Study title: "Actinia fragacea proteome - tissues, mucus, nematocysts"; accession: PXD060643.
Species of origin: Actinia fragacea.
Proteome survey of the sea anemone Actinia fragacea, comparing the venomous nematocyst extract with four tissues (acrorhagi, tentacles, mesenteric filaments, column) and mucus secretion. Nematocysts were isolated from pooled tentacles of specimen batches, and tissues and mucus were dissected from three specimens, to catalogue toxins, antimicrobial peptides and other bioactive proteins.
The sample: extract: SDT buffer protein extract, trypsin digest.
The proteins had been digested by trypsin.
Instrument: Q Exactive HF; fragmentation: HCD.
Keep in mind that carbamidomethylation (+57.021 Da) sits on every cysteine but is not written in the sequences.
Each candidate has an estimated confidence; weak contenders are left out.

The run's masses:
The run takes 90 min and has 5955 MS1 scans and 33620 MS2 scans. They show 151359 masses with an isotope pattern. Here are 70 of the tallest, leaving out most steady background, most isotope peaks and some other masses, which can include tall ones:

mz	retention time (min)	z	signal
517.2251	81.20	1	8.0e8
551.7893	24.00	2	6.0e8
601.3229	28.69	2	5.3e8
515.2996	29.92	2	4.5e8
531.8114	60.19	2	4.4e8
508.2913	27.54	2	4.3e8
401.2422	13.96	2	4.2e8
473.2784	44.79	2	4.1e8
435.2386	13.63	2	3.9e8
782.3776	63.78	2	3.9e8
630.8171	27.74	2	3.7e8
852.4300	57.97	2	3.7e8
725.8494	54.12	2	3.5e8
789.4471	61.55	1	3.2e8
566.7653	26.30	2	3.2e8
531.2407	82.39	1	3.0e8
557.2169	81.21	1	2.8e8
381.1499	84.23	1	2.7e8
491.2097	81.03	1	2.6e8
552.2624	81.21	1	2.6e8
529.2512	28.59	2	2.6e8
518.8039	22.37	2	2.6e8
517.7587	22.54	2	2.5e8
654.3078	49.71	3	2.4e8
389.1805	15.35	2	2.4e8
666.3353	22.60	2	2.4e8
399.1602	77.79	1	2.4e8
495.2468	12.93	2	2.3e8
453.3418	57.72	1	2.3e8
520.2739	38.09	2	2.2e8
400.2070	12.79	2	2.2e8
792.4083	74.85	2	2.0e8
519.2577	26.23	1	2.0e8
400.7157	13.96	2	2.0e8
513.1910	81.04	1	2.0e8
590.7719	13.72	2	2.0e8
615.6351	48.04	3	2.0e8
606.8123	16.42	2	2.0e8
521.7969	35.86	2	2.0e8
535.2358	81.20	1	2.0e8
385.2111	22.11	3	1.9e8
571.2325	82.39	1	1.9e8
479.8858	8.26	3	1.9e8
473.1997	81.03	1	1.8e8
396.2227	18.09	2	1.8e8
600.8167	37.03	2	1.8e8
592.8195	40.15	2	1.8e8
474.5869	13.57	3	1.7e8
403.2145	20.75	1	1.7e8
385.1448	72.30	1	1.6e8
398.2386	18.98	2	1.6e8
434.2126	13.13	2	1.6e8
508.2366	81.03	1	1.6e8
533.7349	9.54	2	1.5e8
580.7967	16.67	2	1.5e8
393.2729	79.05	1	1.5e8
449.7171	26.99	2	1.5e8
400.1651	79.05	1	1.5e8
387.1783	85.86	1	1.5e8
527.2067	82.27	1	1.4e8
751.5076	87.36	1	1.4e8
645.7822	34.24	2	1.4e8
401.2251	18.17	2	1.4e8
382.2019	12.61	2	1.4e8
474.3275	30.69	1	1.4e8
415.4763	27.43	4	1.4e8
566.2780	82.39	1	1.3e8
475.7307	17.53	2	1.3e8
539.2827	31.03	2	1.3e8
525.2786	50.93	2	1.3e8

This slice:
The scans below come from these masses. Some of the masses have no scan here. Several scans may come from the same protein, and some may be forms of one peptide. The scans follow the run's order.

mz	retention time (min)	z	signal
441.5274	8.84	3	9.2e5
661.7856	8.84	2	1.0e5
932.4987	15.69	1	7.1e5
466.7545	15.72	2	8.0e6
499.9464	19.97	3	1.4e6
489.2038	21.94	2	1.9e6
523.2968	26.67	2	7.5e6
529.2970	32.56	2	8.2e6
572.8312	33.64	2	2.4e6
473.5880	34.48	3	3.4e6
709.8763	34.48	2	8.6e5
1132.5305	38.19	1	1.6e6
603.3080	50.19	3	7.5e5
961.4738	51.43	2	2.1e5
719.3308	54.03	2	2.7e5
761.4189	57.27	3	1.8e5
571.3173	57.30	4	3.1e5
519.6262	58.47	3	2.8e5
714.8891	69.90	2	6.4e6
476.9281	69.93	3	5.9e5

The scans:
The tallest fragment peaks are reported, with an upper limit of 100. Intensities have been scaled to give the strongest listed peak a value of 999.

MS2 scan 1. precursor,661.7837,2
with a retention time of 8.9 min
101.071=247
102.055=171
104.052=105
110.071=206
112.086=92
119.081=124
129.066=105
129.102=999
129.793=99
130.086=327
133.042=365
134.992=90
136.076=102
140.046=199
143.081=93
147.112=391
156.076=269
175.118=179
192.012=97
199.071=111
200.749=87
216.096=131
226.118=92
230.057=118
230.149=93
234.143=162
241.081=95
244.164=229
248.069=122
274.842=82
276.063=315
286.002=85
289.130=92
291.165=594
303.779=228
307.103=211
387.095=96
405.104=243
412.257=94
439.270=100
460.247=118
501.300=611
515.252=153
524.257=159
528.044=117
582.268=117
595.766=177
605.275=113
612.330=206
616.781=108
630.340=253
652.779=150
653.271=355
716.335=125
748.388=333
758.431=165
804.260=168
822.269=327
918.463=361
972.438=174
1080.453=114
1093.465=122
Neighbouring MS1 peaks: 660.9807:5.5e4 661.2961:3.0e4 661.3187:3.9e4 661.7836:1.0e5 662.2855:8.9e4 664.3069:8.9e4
Peak identities: [(147.112, "y1 +K"), (234.143, "y2 +S"), (291.165, "y3 +G"), (501.300, "y5 +PI"), (630.340, "y6 +E"), (758.431, "y7 +K"), (918.463, "y8 +C"), (524.257, "y9^2 +E"), (276.063, "b2 +CD"), (405.104, "b3 +E"), (822.269, "b6 +CKE"), (129.102, "y1-H2O"), (130.086, "y1-NH3"), (612.330, "y6-H2O"), (515.252, "y9-H2O^2"), (387.095, "b3-H2O"), (804.260, "b6-H2O"), (133.042, "a1"), (248.069, "a2"), (652.779, "prec-H2O^2"), (653.271, "prec-NH3^2"), (289.130, "internal CK"), (102.055, "imm(E)")]
Top hit: CDECKEPIGSK
Probability correct: 99%

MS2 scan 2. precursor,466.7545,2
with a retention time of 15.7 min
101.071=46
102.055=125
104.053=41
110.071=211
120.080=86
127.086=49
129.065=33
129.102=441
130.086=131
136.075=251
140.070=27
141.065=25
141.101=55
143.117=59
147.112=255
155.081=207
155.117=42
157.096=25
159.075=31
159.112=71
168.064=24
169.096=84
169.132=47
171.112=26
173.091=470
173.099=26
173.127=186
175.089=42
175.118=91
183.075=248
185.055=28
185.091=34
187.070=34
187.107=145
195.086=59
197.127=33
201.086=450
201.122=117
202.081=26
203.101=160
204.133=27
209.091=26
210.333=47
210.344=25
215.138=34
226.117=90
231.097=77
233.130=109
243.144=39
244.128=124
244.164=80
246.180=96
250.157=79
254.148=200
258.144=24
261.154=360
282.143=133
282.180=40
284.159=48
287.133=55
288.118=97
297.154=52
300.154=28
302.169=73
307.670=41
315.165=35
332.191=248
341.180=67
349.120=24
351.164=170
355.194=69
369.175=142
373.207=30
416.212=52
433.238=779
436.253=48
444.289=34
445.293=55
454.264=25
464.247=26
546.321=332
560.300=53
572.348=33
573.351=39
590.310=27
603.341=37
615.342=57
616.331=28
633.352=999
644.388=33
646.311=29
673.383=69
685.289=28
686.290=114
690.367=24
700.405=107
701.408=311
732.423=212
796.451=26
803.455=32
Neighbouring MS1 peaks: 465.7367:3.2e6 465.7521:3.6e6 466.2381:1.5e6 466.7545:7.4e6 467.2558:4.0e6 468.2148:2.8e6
Peak identities: [(147.112, "y1 +K"), (261.154, "y2 +N"), (332.191, "y3 +A"), (433.238, "y4 +T"), (546.321, "y5 +I"), (633.352, "y6 +S"), (732.423, "y7 +V"), (803.455, "y8 +A"), (201.086, "b2 +EA"), (300.154, "b3 +V"), (129.102, "y1-H2O"), (130.086, "y1-NH3"), (243.144, "y2-H2O"), (244.128, "y2-NH3"), (315.165, "y3-NH3"), (416.212, "y4-NH3"), (615.342, "y6-H2O"), (616.331, "y6-NH3"), (183.075, "b2-H2O"), (282.143, "b3-H2O"), (369.175, "b4-H2O"), (102.055, "a1"), (173.091, "a2"), (143.117, "internal AV-CO"), (159.112, "internal VS-CO"), (169.096, "internal VS-H2O"), (171.112, "internal AV"), (173.127, "internal SI-CO"), (187.107, "internal VS"), (197.127, "internal IT-H2O"), (201.122, "internal SI"), (215.138, "internal IT"), (258.144, "internal AVS"), (284.159, "internal SIT-H2O"), (287.133, "internal TAN"), (302.169, "internal SIT"), (373.207, "internal SITA")]
Top hit: EAVSITANK
Probability correct: 99%

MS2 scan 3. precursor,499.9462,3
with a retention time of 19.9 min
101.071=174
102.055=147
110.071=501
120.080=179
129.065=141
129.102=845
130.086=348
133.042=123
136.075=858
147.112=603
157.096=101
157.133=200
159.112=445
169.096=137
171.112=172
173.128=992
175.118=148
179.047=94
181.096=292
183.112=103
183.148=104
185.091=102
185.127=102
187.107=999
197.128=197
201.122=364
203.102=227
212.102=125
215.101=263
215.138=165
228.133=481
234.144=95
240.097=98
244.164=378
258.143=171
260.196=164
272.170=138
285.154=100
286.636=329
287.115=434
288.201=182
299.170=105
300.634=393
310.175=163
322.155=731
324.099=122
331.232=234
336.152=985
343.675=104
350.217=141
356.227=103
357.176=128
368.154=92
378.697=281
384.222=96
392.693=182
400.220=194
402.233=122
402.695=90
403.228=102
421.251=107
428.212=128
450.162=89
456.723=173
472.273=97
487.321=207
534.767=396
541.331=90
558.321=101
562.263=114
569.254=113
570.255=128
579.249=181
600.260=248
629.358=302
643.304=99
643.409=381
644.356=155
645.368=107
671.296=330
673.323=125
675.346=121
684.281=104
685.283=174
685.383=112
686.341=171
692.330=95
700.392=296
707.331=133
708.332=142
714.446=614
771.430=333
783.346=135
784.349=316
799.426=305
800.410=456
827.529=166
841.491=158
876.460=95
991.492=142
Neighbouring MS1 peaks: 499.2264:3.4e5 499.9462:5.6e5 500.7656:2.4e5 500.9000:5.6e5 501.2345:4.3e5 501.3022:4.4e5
Peak identities: [(147.112, "y1 +K"), (260.196, "y2 +L"), (331.232, "y3 +A"), (487.321, "y5 +GV"), (244.164, "y5^2"), (643.409, "y7 +GV"), (714.446, "y8 +A"), (827.529, "y9 +I"), (212.102, "b3 +GGP"), (600.260, "b6 +HNH"), (300.634, "b6^2"), (671.296, "b7 +A"), (336.152, "b7^2"), (392.693, "b8^2 +I"), (428.212, "b9^2 +A"), (456.723, "b10^2 +G"), (534.767, "b12^2 +VG"), (129.102, "y1-H2O"), (130.086, "y1-NH3"), (643.304, "a7"), (228.133, "internal AGV"), (285.154, "internal AGVG"), (110.071, "imm(H)")]
Top hit: GGPHNHAIAGVGVALK
Probability correct: 99%

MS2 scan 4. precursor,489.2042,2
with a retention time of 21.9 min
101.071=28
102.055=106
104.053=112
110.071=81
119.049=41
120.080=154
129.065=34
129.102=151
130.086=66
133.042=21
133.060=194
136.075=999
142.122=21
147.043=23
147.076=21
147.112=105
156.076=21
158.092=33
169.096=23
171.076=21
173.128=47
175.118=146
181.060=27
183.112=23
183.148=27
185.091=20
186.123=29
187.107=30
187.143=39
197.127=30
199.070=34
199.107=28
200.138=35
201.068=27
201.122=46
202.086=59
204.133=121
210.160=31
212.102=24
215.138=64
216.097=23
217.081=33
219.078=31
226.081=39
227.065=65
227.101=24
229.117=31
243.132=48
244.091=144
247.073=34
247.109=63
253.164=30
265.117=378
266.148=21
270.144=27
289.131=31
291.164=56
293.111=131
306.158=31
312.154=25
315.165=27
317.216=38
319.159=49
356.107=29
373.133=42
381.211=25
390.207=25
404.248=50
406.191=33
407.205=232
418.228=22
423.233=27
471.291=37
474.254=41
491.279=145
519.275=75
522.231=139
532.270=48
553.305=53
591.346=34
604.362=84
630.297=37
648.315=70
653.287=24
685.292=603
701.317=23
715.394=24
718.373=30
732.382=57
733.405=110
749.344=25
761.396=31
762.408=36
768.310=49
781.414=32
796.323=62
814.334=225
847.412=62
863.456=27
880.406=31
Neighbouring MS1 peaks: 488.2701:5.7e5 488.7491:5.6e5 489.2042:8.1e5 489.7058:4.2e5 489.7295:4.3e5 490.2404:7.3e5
Peak identities: [(175.118, "y1 +R"), (306.158, "y2 +M"), (407.205, "y3 +T"), (522.231, "y4 +D"), (685.292, "y5 +Y"), (814.334, "y6 +E"), (293.111, "b2 +YE"), (158.092, "y1-NH3"), (289.131, "y2-NH3"), (796.323, "y6-H2O"), (265.117, "a2"), (199.070, "internal DT-H2O"), (217.081, "internal DT"), (102.055, "imm(E)"), (104.053, "imm(M)"), (136.075, "imm(Y)")]
Top hit: YEYDTMR
Probability correct: 99%

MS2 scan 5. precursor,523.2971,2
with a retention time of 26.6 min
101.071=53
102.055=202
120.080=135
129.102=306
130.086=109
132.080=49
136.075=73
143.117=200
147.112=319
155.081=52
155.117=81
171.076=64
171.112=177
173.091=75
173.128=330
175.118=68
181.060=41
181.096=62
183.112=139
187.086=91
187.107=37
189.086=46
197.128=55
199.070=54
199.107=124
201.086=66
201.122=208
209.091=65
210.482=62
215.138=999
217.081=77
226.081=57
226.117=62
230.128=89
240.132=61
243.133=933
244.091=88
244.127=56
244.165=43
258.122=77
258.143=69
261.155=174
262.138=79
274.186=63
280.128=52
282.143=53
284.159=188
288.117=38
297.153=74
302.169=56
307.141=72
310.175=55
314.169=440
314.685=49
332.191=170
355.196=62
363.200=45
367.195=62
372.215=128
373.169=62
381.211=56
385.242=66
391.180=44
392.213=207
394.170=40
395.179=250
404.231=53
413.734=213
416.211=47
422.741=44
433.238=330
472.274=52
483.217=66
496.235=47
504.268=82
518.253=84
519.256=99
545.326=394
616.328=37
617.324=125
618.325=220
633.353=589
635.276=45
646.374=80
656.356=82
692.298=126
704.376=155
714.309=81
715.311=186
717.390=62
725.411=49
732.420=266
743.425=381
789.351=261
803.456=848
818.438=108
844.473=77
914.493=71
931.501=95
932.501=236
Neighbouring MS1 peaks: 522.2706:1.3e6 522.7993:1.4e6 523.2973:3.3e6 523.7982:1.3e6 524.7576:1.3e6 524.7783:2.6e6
Relative to scan 2, the neutral mass is about 113.09 Da heavier. Shared peaks include scan 2's y1, y2, y3, y4, y6, y7 and y8. Shifted by that mass: scan 2's b2 to 314.169 (b3 here).
Peak identities: [(147.112, "y1 +K"), (261.155, "y2 +N"), (332.191, "y3 +A"), (433.238, "y4 +T"), (633.353, "y6 +SI"), (732.420, "y7 +V"), (803.456, "y8 +A"), (932.501, "y9 +E"), (243.133, "b2 +LE"), (314.169, "b3 +A"), (129.102, "y1-H2O"), (130.086, "y1-NH3"), (244.127, "y2-NH3"), (416.211, "y4-NH3"), (616.328, "y6-NH3"), (914.493, "y9-H2O"), (215.138, "a2"), (240.132, "internal AVS-H2O"), (258.143, "internal AVS"), (284.159, "internal SIT-H2O"), (302.169, "internal SIT"), (102.055, "imm(E)")]
Top hit: LEAVSITANK
Probability correct: 99%

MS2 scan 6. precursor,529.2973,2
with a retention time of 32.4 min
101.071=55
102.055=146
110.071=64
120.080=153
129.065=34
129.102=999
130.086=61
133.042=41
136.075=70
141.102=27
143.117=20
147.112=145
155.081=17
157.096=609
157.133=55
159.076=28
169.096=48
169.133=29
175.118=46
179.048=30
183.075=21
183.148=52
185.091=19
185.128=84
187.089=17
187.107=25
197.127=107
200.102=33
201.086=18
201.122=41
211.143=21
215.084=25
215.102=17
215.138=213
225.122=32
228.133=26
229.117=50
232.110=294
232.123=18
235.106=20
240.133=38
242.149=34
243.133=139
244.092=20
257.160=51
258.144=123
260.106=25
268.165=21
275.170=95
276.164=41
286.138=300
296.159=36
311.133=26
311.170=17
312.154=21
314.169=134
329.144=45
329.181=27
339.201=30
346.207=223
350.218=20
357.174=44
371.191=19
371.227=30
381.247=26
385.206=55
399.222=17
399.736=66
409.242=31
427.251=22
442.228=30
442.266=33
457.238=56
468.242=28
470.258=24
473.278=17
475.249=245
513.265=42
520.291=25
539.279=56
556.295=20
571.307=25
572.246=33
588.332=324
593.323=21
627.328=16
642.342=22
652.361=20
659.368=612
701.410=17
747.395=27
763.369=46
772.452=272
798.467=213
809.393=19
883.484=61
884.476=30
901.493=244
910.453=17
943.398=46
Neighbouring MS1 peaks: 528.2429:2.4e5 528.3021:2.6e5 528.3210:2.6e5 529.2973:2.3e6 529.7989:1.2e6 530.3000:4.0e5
Peak identities: [(147.112, "y1 +K"), (275.170, "y2 +Q"), (346.207, "y3 +A"), (475.249, "y4 +E"), (588.332, "y5 +L"), (659.368, "y6 +A"), (772.452, "y7 +I"), (901.493, "y8 +E"), (157.096, "b2 +GV"), (286.138, "b3 +E"), (399.222, "b4 +I"), (470.258, "b5 +A"), (130.086, "y1-NH3"), (257.160, "y2-H2O"), (329.181, "y3-NH3"), (457.238, "y4-H2O"), (571.307, "y5-NH3"), (642.342, "y6-NH3"), (883.484, "y8-H2O"), (884.476, "y8-NH3"), (129.102, "a2"), (258.144, "a3"), (371.227, "a4"), (442.266, "a5"), (520.291, "prec-H2O^2"), (157.133, "internal IA-CO"), (183.075, "internal EA-H2O"), (185.128, "internal IA"), (200.102, "internal AQ"), (201.086, "internal EA"), (201.122, "internal VE-CO"), (215.138, "internal EI-CO"), (225.122, "internal EI-H2O"), (229.117, "internal VE"), (243.133, "internal EI"), (296.159, "internal EIA-H2O"), (311.133, "internal EAQ-H2O"), (314.169, "internal EIA"), (329.144, "internal EAQ"), (385.206, "internal ALEA"), (427.251, "internal EIAL"), (442.228, "internal LEAQ"), (101.071, "imm(Q)"), (102.055, "imm(E)")]
Top hit: GVEIALEAQK
Probability correct: 99%

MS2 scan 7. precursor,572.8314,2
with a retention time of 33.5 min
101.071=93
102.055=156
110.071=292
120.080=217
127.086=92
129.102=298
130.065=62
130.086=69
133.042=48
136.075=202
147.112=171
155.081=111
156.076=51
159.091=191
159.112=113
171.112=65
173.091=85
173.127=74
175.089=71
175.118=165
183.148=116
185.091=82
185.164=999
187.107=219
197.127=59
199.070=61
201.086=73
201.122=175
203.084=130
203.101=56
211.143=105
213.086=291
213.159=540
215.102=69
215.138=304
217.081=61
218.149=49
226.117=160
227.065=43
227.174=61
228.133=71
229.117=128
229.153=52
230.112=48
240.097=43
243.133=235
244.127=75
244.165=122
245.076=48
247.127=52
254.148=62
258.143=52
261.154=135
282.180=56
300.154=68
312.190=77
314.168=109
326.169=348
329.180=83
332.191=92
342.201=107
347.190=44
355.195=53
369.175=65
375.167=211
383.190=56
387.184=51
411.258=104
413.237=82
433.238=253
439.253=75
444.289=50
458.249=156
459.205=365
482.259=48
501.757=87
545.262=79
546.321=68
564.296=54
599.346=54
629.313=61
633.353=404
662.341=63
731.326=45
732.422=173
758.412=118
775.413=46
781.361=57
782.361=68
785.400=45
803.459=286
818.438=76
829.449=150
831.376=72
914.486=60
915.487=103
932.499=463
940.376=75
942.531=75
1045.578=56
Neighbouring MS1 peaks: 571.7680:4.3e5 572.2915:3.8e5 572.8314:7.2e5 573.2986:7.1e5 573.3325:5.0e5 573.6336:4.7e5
Relative to scan 5, the neutral mass is about 99.07 Da heavier. Shared peaks include that scan's y1, y2, y3, y4, y6, y7, y8 and y9. Shifted by that mass: that scan's b2 to 342.201 (b3 here), b3 to 413.237 (b4 here).
Peak identities: [(147.112, "y1 +K"), (261.154, "y2 +N"), (332.191, "y3 +A"), (433.238, "y4 +T"), (546.321, "y5 +I"), (633.353, "y6 +S"), (732.422, "y7 +V"), (803.459, "y8 +A"), (932.499, "y9 +E"), (1045.578, "y10 +L"), (213.159, "b2 +VL"), (342.201, "b3 +E"), (413.237, "b4 +A"), (129.102, "y1-H2O"), (130.086, "y1-NH3"), (244.127, "y2-NH3"), (914.486, "y9-H2O"), (185.164, "a2"), (258.143, "internal AVS"), (300.154, "internal EAV"), (314.168, "internal LEA"), (387.184, "internal EAVS"), (102.055, "imm(E)")]
Top hit: VLEAVSITANK
Probability correct: 99%

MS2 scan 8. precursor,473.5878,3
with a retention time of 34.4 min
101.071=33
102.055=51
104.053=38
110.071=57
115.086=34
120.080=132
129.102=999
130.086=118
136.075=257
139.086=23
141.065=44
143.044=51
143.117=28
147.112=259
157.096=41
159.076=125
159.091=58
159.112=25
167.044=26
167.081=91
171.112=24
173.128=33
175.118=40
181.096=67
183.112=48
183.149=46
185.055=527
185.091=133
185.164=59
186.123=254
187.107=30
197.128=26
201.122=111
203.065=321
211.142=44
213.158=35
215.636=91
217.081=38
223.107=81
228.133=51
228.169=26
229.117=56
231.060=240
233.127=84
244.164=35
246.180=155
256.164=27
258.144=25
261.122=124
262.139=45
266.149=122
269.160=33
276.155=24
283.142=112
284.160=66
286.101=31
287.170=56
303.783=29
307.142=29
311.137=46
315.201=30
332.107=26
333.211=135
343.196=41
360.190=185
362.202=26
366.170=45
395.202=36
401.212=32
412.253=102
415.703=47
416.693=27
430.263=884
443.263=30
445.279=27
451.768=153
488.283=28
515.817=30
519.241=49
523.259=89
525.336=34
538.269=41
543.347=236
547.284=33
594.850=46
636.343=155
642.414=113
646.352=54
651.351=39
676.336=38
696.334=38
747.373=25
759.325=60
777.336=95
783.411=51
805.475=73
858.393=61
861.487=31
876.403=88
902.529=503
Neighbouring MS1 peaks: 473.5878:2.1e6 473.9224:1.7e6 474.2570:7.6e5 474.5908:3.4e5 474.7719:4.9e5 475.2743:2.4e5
Peak identities: [(147.112, "y1 +K"), (246.180, "y2 +V"), (333.211, "y3 +S"), (430.263, "y4 +P"), (215.636, "y4^2"), (543.347, "y5 +L"), (642.414, "y6 +V"), (805.475, "y7 +Y"), (902.529, "y8 +P"), (451.768, "y8^2"), (515.817, "y9^2 +K"), (594.850, "y11^2 +TG"), (231.060, "b2 +DD"), (332.107, "b3 +T"), (777.336, "b7"), (876.403, "b8 +V"), (129.102, "y1-H2O"), (130.086, "y1-NH3"), (228.169, "y2-H2O"), (315.201, "y3-H2O"), (412.253, "y4-H2O"), (525.336, "y5-H2O"), (759.325, "b7-H2O"), (858.393, "b8-H2O"), (203.065, "a2"), (141.065, "internal TG-H2O"), (157.096, "internal PS-CO"), (159.076, "internal TG"), (159.112, "internal SV-CO"), (167.081, "internal PS-H2O"), (183.149, "internal LP-CO"), (185.091, "internal PS"), (185.164, "internal VL-CO"), (186.123, "internal GK"), (187.107, "internal SV"), (211.142, "internal LP"), (213.158, "internal VL"), (217.081, "internal DT"), (233.127, "internal PY-CO"), (261.122, "internal PY"), (266.149, "internal PSV-H2O"), (269.160, "internal TGK-H2O"), (284.160, "internal PSV"), (287.170, "internal TGK"), (360.190, "internal PYV"), (488.283, "internal KPYV"), (136.075, "imm(Y)")]
Top hit: DDTGKPYVLPSVK
Probability correct: 99%

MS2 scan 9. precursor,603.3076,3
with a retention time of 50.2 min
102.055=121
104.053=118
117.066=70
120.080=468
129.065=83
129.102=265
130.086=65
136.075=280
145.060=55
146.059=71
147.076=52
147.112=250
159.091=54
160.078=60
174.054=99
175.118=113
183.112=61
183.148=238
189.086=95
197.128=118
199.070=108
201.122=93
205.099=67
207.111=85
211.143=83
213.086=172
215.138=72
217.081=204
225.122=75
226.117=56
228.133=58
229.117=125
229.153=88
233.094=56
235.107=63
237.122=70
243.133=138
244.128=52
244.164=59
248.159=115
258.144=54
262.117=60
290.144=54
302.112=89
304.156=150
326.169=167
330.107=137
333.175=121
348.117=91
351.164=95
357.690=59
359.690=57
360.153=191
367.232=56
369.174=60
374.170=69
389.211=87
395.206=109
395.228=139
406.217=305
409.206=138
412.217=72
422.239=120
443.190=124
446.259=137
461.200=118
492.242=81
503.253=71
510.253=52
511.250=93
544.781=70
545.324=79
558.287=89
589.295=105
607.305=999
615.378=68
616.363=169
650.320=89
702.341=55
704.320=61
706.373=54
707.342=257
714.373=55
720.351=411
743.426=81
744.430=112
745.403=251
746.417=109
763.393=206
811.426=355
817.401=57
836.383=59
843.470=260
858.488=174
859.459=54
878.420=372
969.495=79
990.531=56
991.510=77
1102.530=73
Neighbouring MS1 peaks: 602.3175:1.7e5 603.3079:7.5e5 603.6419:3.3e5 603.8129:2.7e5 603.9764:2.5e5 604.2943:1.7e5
Peak identities: [(147.112, "y1 +K"), (248.159, "y2 +T"), (395.228, "y3 +F"), (510.253, "y4 +D"), (607.305, "y5 +P"), (304.156, "y5^2"), (706.373, "y6 +V"), (763.393, "y7 +G"), (878.420, "y8 +D"), (991.510, "y9 +I"), (544.781, "y10^2 +P"), (229.117, "b2 +LD"), (720.351, "b6"), (817.401, "b7 +P"), (409.206, "b7^2"), (1102.530, "b10 +IDG"), (707.342, "b13^2 +VPD"), (129.102, "y1-H2O"), (130.086, "y1-NH3"), (492.242, "y4-H2O"), (589.295, "y5-H2O"), (702.341, "b6-H2O"), (201.122, "a2"), (326.169, "internal PID"), (360.153, "internal PDF"), (369.174, "internal DGVP"), (461.200, "internal EYAP"), (102.055, "imm(E)"), (120.080, "imm(F)"), (136.075, "imm(Y)")]
Top hit: LDKEYAPIDGVPDFTK
Probability correct: 99%

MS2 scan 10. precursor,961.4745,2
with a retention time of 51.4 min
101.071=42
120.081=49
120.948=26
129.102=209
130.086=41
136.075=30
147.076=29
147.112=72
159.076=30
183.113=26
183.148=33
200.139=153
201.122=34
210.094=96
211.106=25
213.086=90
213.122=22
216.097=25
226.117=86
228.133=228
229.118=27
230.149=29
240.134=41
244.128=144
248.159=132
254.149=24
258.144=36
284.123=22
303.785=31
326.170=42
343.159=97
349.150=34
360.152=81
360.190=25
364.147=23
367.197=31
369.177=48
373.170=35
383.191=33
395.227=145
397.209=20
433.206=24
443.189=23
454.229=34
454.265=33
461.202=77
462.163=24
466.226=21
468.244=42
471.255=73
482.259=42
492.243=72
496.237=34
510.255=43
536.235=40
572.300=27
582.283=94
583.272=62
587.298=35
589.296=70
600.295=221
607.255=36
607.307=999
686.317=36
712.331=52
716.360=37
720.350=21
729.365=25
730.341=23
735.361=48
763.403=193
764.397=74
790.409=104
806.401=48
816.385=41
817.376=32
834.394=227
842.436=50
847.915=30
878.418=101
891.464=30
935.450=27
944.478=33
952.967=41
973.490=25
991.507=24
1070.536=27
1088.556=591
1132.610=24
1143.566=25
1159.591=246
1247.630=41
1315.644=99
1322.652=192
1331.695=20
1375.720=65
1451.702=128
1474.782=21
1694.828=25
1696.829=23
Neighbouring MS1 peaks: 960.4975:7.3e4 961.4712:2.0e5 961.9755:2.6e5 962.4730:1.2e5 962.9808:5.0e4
Against scan 9, the neutral mass is about 114.03 Da heavier. Shared peaks include that scan's y1, y2, y3, y4, y5, y7, y8 and y9. Moved by the same mass, divided by the ion's charge: that scan's b2 to 343.159 (b3 here), b6 to 834.394 (b7 here), b7^2 to 466.226 (b8^2 here).
Peak identities: [(147.112, "y1 +K"), (248.159, "y2 +T"), (395.227, "y3 +F"), (510.255, "y4 +D"), (607.307, "y5 +P"), (763.403, "y7 +GV"), (878.418, "y8 +D"), (991.507, "y9 +I"), (1088.556, "y10 +P"), (1159.591, "y11 +A"), (1322.652, "y12 +Y"), (1451.702, "y13 +E"), (790.409, "y14^2 +K"), (1694.828, "y15 +D"), (847.915, "y15^2"), (228.133, "b2 +NL"), (343.159, "b3 +D"), (471.255, "b4 +K"), (600.295, "b5 +E"), (834.394, "b7 +YA"), (466.226, "b8^2 +P"), (1315.644, "b12"), (129.102, "y1-H2O"), (130.086, "y1-NH3"), (230.149, "y2-H2O"), (492.243, "y4-H2O"), (589.296, "y5-H2O"), (973.490, "y9-H2O"), (1070.536, "y10-H2O"), (211.106, "b2-NH3"), (454.229, "b4-NH3"), (582.283, "b5-H2O"), (583.272, "b5-NH3"), (816.385, "b7-H2O"), (817.376, "b7-NH3"), (200.139, "a2"), (572.300, "a5"), (806.401, "a7"), (952.967, "prec-NH3^2"), (201.122, "internal LD-CO"), (213.086, "internal PD"), (229.118, "internal LD"), (240.134, "internal KE-H2O"), (244.128, "internal DK"), (254.149, "internal GVP"), (258.144, "internal KE"), (326.170, "internal PID"), (360.152, "internal PDF"), (364.147, "internal EYA"), (369.177, "internal DGVP"), (373.170, "internal DKE"), (383.191, "internal PIDG"), (397.209, "internal APID"), (461.202, "internal EYAP"), (482.259, "internal PIDGV"), (536.235, "internal DKEY"), (120.081, "imm(F)"), (136.075, "imm(Y)")]
Top hit: NLDKEYAPIDGVPDFTK
Probability correct: 99%

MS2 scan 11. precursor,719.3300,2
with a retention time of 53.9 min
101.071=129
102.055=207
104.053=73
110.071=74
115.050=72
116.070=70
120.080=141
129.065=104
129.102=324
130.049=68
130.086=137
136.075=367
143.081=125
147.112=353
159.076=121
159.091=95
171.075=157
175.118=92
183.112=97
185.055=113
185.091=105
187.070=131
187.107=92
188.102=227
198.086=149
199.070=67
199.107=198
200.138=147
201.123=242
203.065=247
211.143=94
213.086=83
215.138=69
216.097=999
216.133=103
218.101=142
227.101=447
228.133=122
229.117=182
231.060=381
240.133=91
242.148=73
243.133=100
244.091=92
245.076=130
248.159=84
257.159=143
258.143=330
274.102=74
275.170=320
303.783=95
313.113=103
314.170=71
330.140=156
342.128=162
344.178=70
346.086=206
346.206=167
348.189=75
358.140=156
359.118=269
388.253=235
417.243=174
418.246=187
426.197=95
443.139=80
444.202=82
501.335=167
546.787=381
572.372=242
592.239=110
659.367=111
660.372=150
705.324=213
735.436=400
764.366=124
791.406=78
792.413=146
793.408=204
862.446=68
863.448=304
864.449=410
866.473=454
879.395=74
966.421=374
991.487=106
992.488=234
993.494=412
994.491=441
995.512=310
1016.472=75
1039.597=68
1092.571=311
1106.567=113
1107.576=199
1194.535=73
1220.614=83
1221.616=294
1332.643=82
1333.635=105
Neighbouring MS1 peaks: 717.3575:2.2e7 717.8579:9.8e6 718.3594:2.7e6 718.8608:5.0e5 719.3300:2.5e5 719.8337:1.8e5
Peak identities: [(147.112, "y1 +K"), (275.170, "y2 +Q"), (388.253, "y3 +I"), (501.335, "y4 +L"), (572.372, "y5 +A"), (735.436, "y6 +Y"), (866.473, "y7 +M"), (995.512, "y8 +E"), (1092.571, "y9 +P"), (546.787, "y9^2"), (231.060, "b2 +DD"), (346.086, "b3 +D"), (443.139, "b4 +P"), (129.102, "y1-H2O"), (130.086, "y1-NH3"), (257.159, "y2-H2O"), (258.143, "y2-NH3"), (203.065, "a2"), (342.128, "internal DPE"), (348.189, "internal YAL"), (358.140, "internal PEM"), (592.239, "internal PEMYA"), (705.324, "internal PEMYAL"), (101.071, "imm(Q)"), (102.055, "imm(E)"), (104.053, "imm(M)"), (136.075, "imm(Y)")]
Top hit: DDDPEMYALIQK
Probability correct: 99%

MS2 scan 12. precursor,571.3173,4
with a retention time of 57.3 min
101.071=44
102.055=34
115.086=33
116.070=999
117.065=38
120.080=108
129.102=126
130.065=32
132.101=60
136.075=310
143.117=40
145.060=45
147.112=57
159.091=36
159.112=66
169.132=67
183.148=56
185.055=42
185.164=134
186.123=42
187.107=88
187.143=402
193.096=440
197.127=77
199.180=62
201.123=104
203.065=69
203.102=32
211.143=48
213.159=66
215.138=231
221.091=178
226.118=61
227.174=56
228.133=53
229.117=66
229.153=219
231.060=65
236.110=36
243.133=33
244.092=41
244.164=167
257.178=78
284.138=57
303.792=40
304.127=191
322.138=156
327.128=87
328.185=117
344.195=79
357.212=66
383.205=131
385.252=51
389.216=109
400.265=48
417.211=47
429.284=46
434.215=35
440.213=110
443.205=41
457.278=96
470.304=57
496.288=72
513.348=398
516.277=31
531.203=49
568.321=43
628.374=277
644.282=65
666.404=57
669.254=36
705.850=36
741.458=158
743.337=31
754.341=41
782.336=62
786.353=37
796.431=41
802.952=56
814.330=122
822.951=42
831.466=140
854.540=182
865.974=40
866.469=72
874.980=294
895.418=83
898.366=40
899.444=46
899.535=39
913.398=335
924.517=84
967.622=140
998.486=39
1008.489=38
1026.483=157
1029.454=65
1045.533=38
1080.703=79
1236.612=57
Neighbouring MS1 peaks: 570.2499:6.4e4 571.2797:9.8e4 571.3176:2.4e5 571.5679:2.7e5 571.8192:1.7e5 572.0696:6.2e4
Peak identities: [(147.112, "y1 +K"), (244.164, "y2 +P"), (400.265, "y3 +R"), (513.348, "y4 +L"), (257.178, "y4^2"), (628.374, "y5 +D"), (741.458, "y6 +L"), (854.540, "y7 +L"), (967.622, "y8 +I"), (1080.703, "y9 +L"), (666.404, "y11^2 +NH"), (802.952, "y14^2 +GTD"), (831.466, "y15^2 +G"), (874.980, "y16^2 +S"), (924.517, "y17^2 +V"), (221.091, "b2 +GY"), (322.138, "b3 +T"), (129.102, "y1-H2O"), (822.951, "y15-NH3^2"), (865.974, "y16-H2O^2"), (866.469, "y16-NH3^2"), (304.127, "b3-H2O"), (417.211, "b4-H2O"), (516.277, "b5-H2O"), (705.850, "b14-H2O^2"), (193.096, "a2"), (357.212, "internal IVSG"), (136.075, "imm(Y)")]
Top hit: GYTIVSGGTDNHLILLDLRPK
Probability correct: 99%

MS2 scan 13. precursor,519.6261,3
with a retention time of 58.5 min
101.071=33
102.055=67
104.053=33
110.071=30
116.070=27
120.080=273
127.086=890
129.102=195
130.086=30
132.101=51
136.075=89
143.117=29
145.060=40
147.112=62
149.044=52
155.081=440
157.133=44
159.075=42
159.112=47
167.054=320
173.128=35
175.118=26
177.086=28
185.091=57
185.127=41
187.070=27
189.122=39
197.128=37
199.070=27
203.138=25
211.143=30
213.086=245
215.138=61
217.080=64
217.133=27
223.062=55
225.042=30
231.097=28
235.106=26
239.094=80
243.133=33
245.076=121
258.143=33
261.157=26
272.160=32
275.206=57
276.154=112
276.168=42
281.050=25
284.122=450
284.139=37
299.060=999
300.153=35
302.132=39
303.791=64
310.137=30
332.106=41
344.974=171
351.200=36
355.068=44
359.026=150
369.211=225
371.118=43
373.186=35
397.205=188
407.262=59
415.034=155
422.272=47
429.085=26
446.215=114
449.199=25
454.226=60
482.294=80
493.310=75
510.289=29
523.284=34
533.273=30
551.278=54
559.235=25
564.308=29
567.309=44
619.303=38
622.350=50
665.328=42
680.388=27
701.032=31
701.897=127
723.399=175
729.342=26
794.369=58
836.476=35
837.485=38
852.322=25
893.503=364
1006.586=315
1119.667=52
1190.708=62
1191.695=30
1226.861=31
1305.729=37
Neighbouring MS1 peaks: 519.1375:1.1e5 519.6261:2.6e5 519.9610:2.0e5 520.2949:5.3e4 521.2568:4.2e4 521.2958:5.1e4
Peak identities: [(147.112, "y1 +K"), (275.206, "y2 +K"), (422.272, "y3 +F"), (493.310, "y4 +A"), (622.350, "y5 +E"), (723.399, "y6 +T"), (836.476, "y7 +I"), (893.503, "y8 +G"), (1006.586, "y9 +L"), (1119.667, "y10 +I"), (1190.708, "y11 +A"), (1305.729, "y12 +D"), (701.897, "y13^2 +P"), (155.081, "b2 +GP"), (551.278, "b6"), (129.102, "y1-H2O"), (130.086, "y1-NH3"), (533.273, "b6-H2O"), (127.086, "a2"), (523.284, "a6"), (272.160, "internal GIT"), (284.122, "internal PDA"), (300.153, "internal DAI"), (302.132, "internal TEA"), (310.137, "internal PPD"), (397.205, "internal PDAI"), (449.199, "internal TEAF"), (510.289, "internal PDAIL"), (567.309, "internal PDAILG"), (102.055, "imm(E)"), (120.080, "imm(F)")]
Top hit: GPPDAILGITEAFKK
Probability correct: 99%

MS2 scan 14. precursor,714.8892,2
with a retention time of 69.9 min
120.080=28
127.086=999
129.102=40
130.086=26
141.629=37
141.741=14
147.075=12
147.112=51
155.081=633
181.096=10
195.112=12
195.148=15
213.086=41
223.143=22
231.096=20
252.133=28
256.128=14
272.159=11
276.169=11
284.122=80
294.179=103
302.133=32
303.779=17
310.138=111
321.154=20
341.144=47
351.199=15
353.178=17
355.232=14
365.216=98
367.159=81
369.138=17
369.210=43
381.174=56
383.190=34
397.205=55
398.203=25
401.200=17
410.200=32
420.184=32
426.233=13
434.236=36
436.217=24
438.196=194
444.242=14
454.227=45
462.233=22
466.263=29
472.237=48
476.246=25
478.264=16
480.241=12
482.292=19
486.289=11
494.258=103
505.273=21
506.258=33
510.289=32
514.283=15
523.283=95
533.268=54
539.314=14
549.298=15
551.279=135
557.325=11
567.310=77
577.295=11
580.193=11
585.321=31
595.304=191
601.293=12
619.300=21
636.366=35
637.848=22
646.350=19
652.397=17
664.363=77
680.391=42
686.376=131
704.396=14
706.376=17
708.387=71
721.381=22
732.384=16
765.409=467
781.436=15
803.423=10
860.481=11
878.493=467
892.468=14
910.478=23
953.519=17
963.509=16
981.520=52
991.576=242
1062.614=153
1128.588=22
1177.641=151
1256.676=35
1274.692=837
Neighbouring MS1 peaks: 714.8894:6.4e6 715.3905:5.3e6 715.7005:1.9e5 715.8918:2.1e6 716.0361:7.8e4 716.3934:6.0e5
Against scan 13, the neutral mass is about 128.09 Da lighter. Recurring here: that scan's b2, b6 and y1. Moved by the same mass: that scan's y3 to 294.179 (y2 here), y4 to 365.216 (y3 here), y5 to 494.258 (y4 here), y6 to 595.304 (y5 here), y7 to 708.387 (y6 here).
Peak identities: [(147.112, "y1 +K"), (294.179, "y2 +F"), (365.216, "y3 +A"), (494.258, "y4 +E"), (595.304, "y5 +T"), (708.387, "y6 +I"), (765.409, "y7 +G"), (878.493, "y8 +L"), (991.576, "y9 +I"), (1062.614, "y10 +A"), (1177.641, "y11 +D"), (1274.692, "y12 +P"), (637.848, "y12^2"), (686.376, "y13^2 +P"), (155.081, "b2 +GP"), (252.133, "b3 +P"), (367.159, "b4 +D"), (438.196, "b5 +A"), (551.279, "b6 +I"), (664.363, "b7 +L"), (721.381, "b8 +G"), (129.102, "y1-H2O"), (130.086, "y1-NH3"), (276.169, "y2-H2O"), (476.246, "y4-H2O"), (577.295, "y5-H2O"), (860.481, "y8-H2O"), (1256.676, "y12-H2O"), (420.184, "b5-H2O"), (533.268, "b6-H2O"), (646.350, "b7-H2O"), (127.086, "a2"), (410.200, "a5"), (523.283, "a6"), (636.366, "a7"), (706.376, "prec-NH3^2"), (195.112, "internal PP"), (213.086, "internal PD"), (231.096, "internal TE"), (272.159, "internal GIT"), (284.122, "internal PDA"), (302.133, "internal TEA"), (310.138, "internal PPD"), (355.232, "internal AILG"), (381.174, "internal PPDA"), (397.205, "internal PDAI"), (401.200, "internal GITE"), (510.289, "internal PDAIL"), (567.310, "internal PDAILG"), (120.080, "imm(F)")]
Top hit: GPPDAILGITEAFK
Probability correct: 99%

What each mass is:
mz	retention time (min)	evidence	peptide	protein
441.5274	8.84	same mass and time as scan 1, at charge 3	CDECKEPIGSK	Testin-like (A0A6P8IHD7)
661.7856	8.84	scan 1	CDECKEPIGSK	Testin-like (A0A6P8IHD7)
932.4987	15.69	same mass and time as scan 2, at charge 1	EAVSITANK	Serine hydroxymethyltransferase (A0A6P8HUZ8)
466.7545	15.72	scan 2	EAVSITANK	Serine hydroxymethyltransferase (A0A6P8HUZ8)
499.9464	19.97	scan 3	GGPHNHAIAGVGVALK	Serine hydroxymethyltransferase (A0A6P8HUZ8)
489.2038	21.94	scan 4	YEYDTMR	Serine hydroxymethyltransferase (A0A6P8HUZ8)
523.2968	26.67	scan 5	LEAVSITANK	Serine hydroxymethyltransferase (A0A6P8HUZ8)
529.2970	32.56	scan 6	GVEIALEAQK	Serine hydroxymethyltransferase (A0A6P8HUZ8)
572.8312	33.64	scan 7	VLEAVSITANK	Serine hydroxymethyltransferase (A0A6P8HUZ8)
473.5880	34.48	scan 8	DDTGKPYVLPSVK	Aspartate aminotransferase, mitochondrial (A0A6P8H6T5)
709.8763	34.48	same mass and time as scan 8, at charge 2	DDTGKPYVLPSVK	Aspartate aminotransferase, mitochondrial (A0A6P8H6T5)
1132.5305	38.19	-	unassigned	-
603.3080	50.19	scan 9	LDKEYAPIDGVPDFTK	Aspartate aminotransferase, mitochondrial (A0A6P8H6T5)
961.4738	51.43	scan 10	NLDKEYAPIDGVPDFTK	Aspartate aminotransferase, mitochondrial (A0A6P8H6T5)
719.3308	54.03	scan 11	DDDPEMYALIQK	Serine hydroxymethyltransferase (A0A6P8HUZ8)
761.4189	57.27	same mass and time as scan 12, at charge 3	GYTIVSGGTDNHLILLDLRPK	Serine hydroxymethyltransferase (A0A6P8HUZ8)
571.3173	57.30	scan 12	GYTIVSGGTDNHLILLDLRPK	Serine hydroxymethyltransferase (A0A6P8HUZ8)
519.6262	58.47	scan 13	GPPDAILGITEAFKK	Aspartate aminotransferase, mitochondrial (A0A6P8H6T5)
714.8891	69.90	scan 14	GPPDAILGITEAFK	Aspartate aminotransferase, mitochondrial (A0A6P8H6T5)
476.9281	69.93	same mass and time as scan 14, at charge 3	GPPDAILGITEAFK	Aspartate aminotransferase, mitochondrial (A0A6P8H6T5)

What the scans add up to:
- Scans 2, 3, 4, 5, 6, 7, 11 and 12: 8 peptides of Serine hydroxymethyltransferase (LOC116295461, A0A6P8HUZ8, Actinia tenebrosa). These scans cover residues 41-52, 222-228, 315-330, 359-379, 389-399 and 441-450 of its 495 residues.
- Scans 8, 9, 10, 13 and 14: 5 peptides of Aspartate aminotransferase, mitochondrial (LOC116288528, A0A6P8H6T5, Actinia tenebrosa). These scans cover residues 35-49, 65-77 and 87-103 of its 281 residues.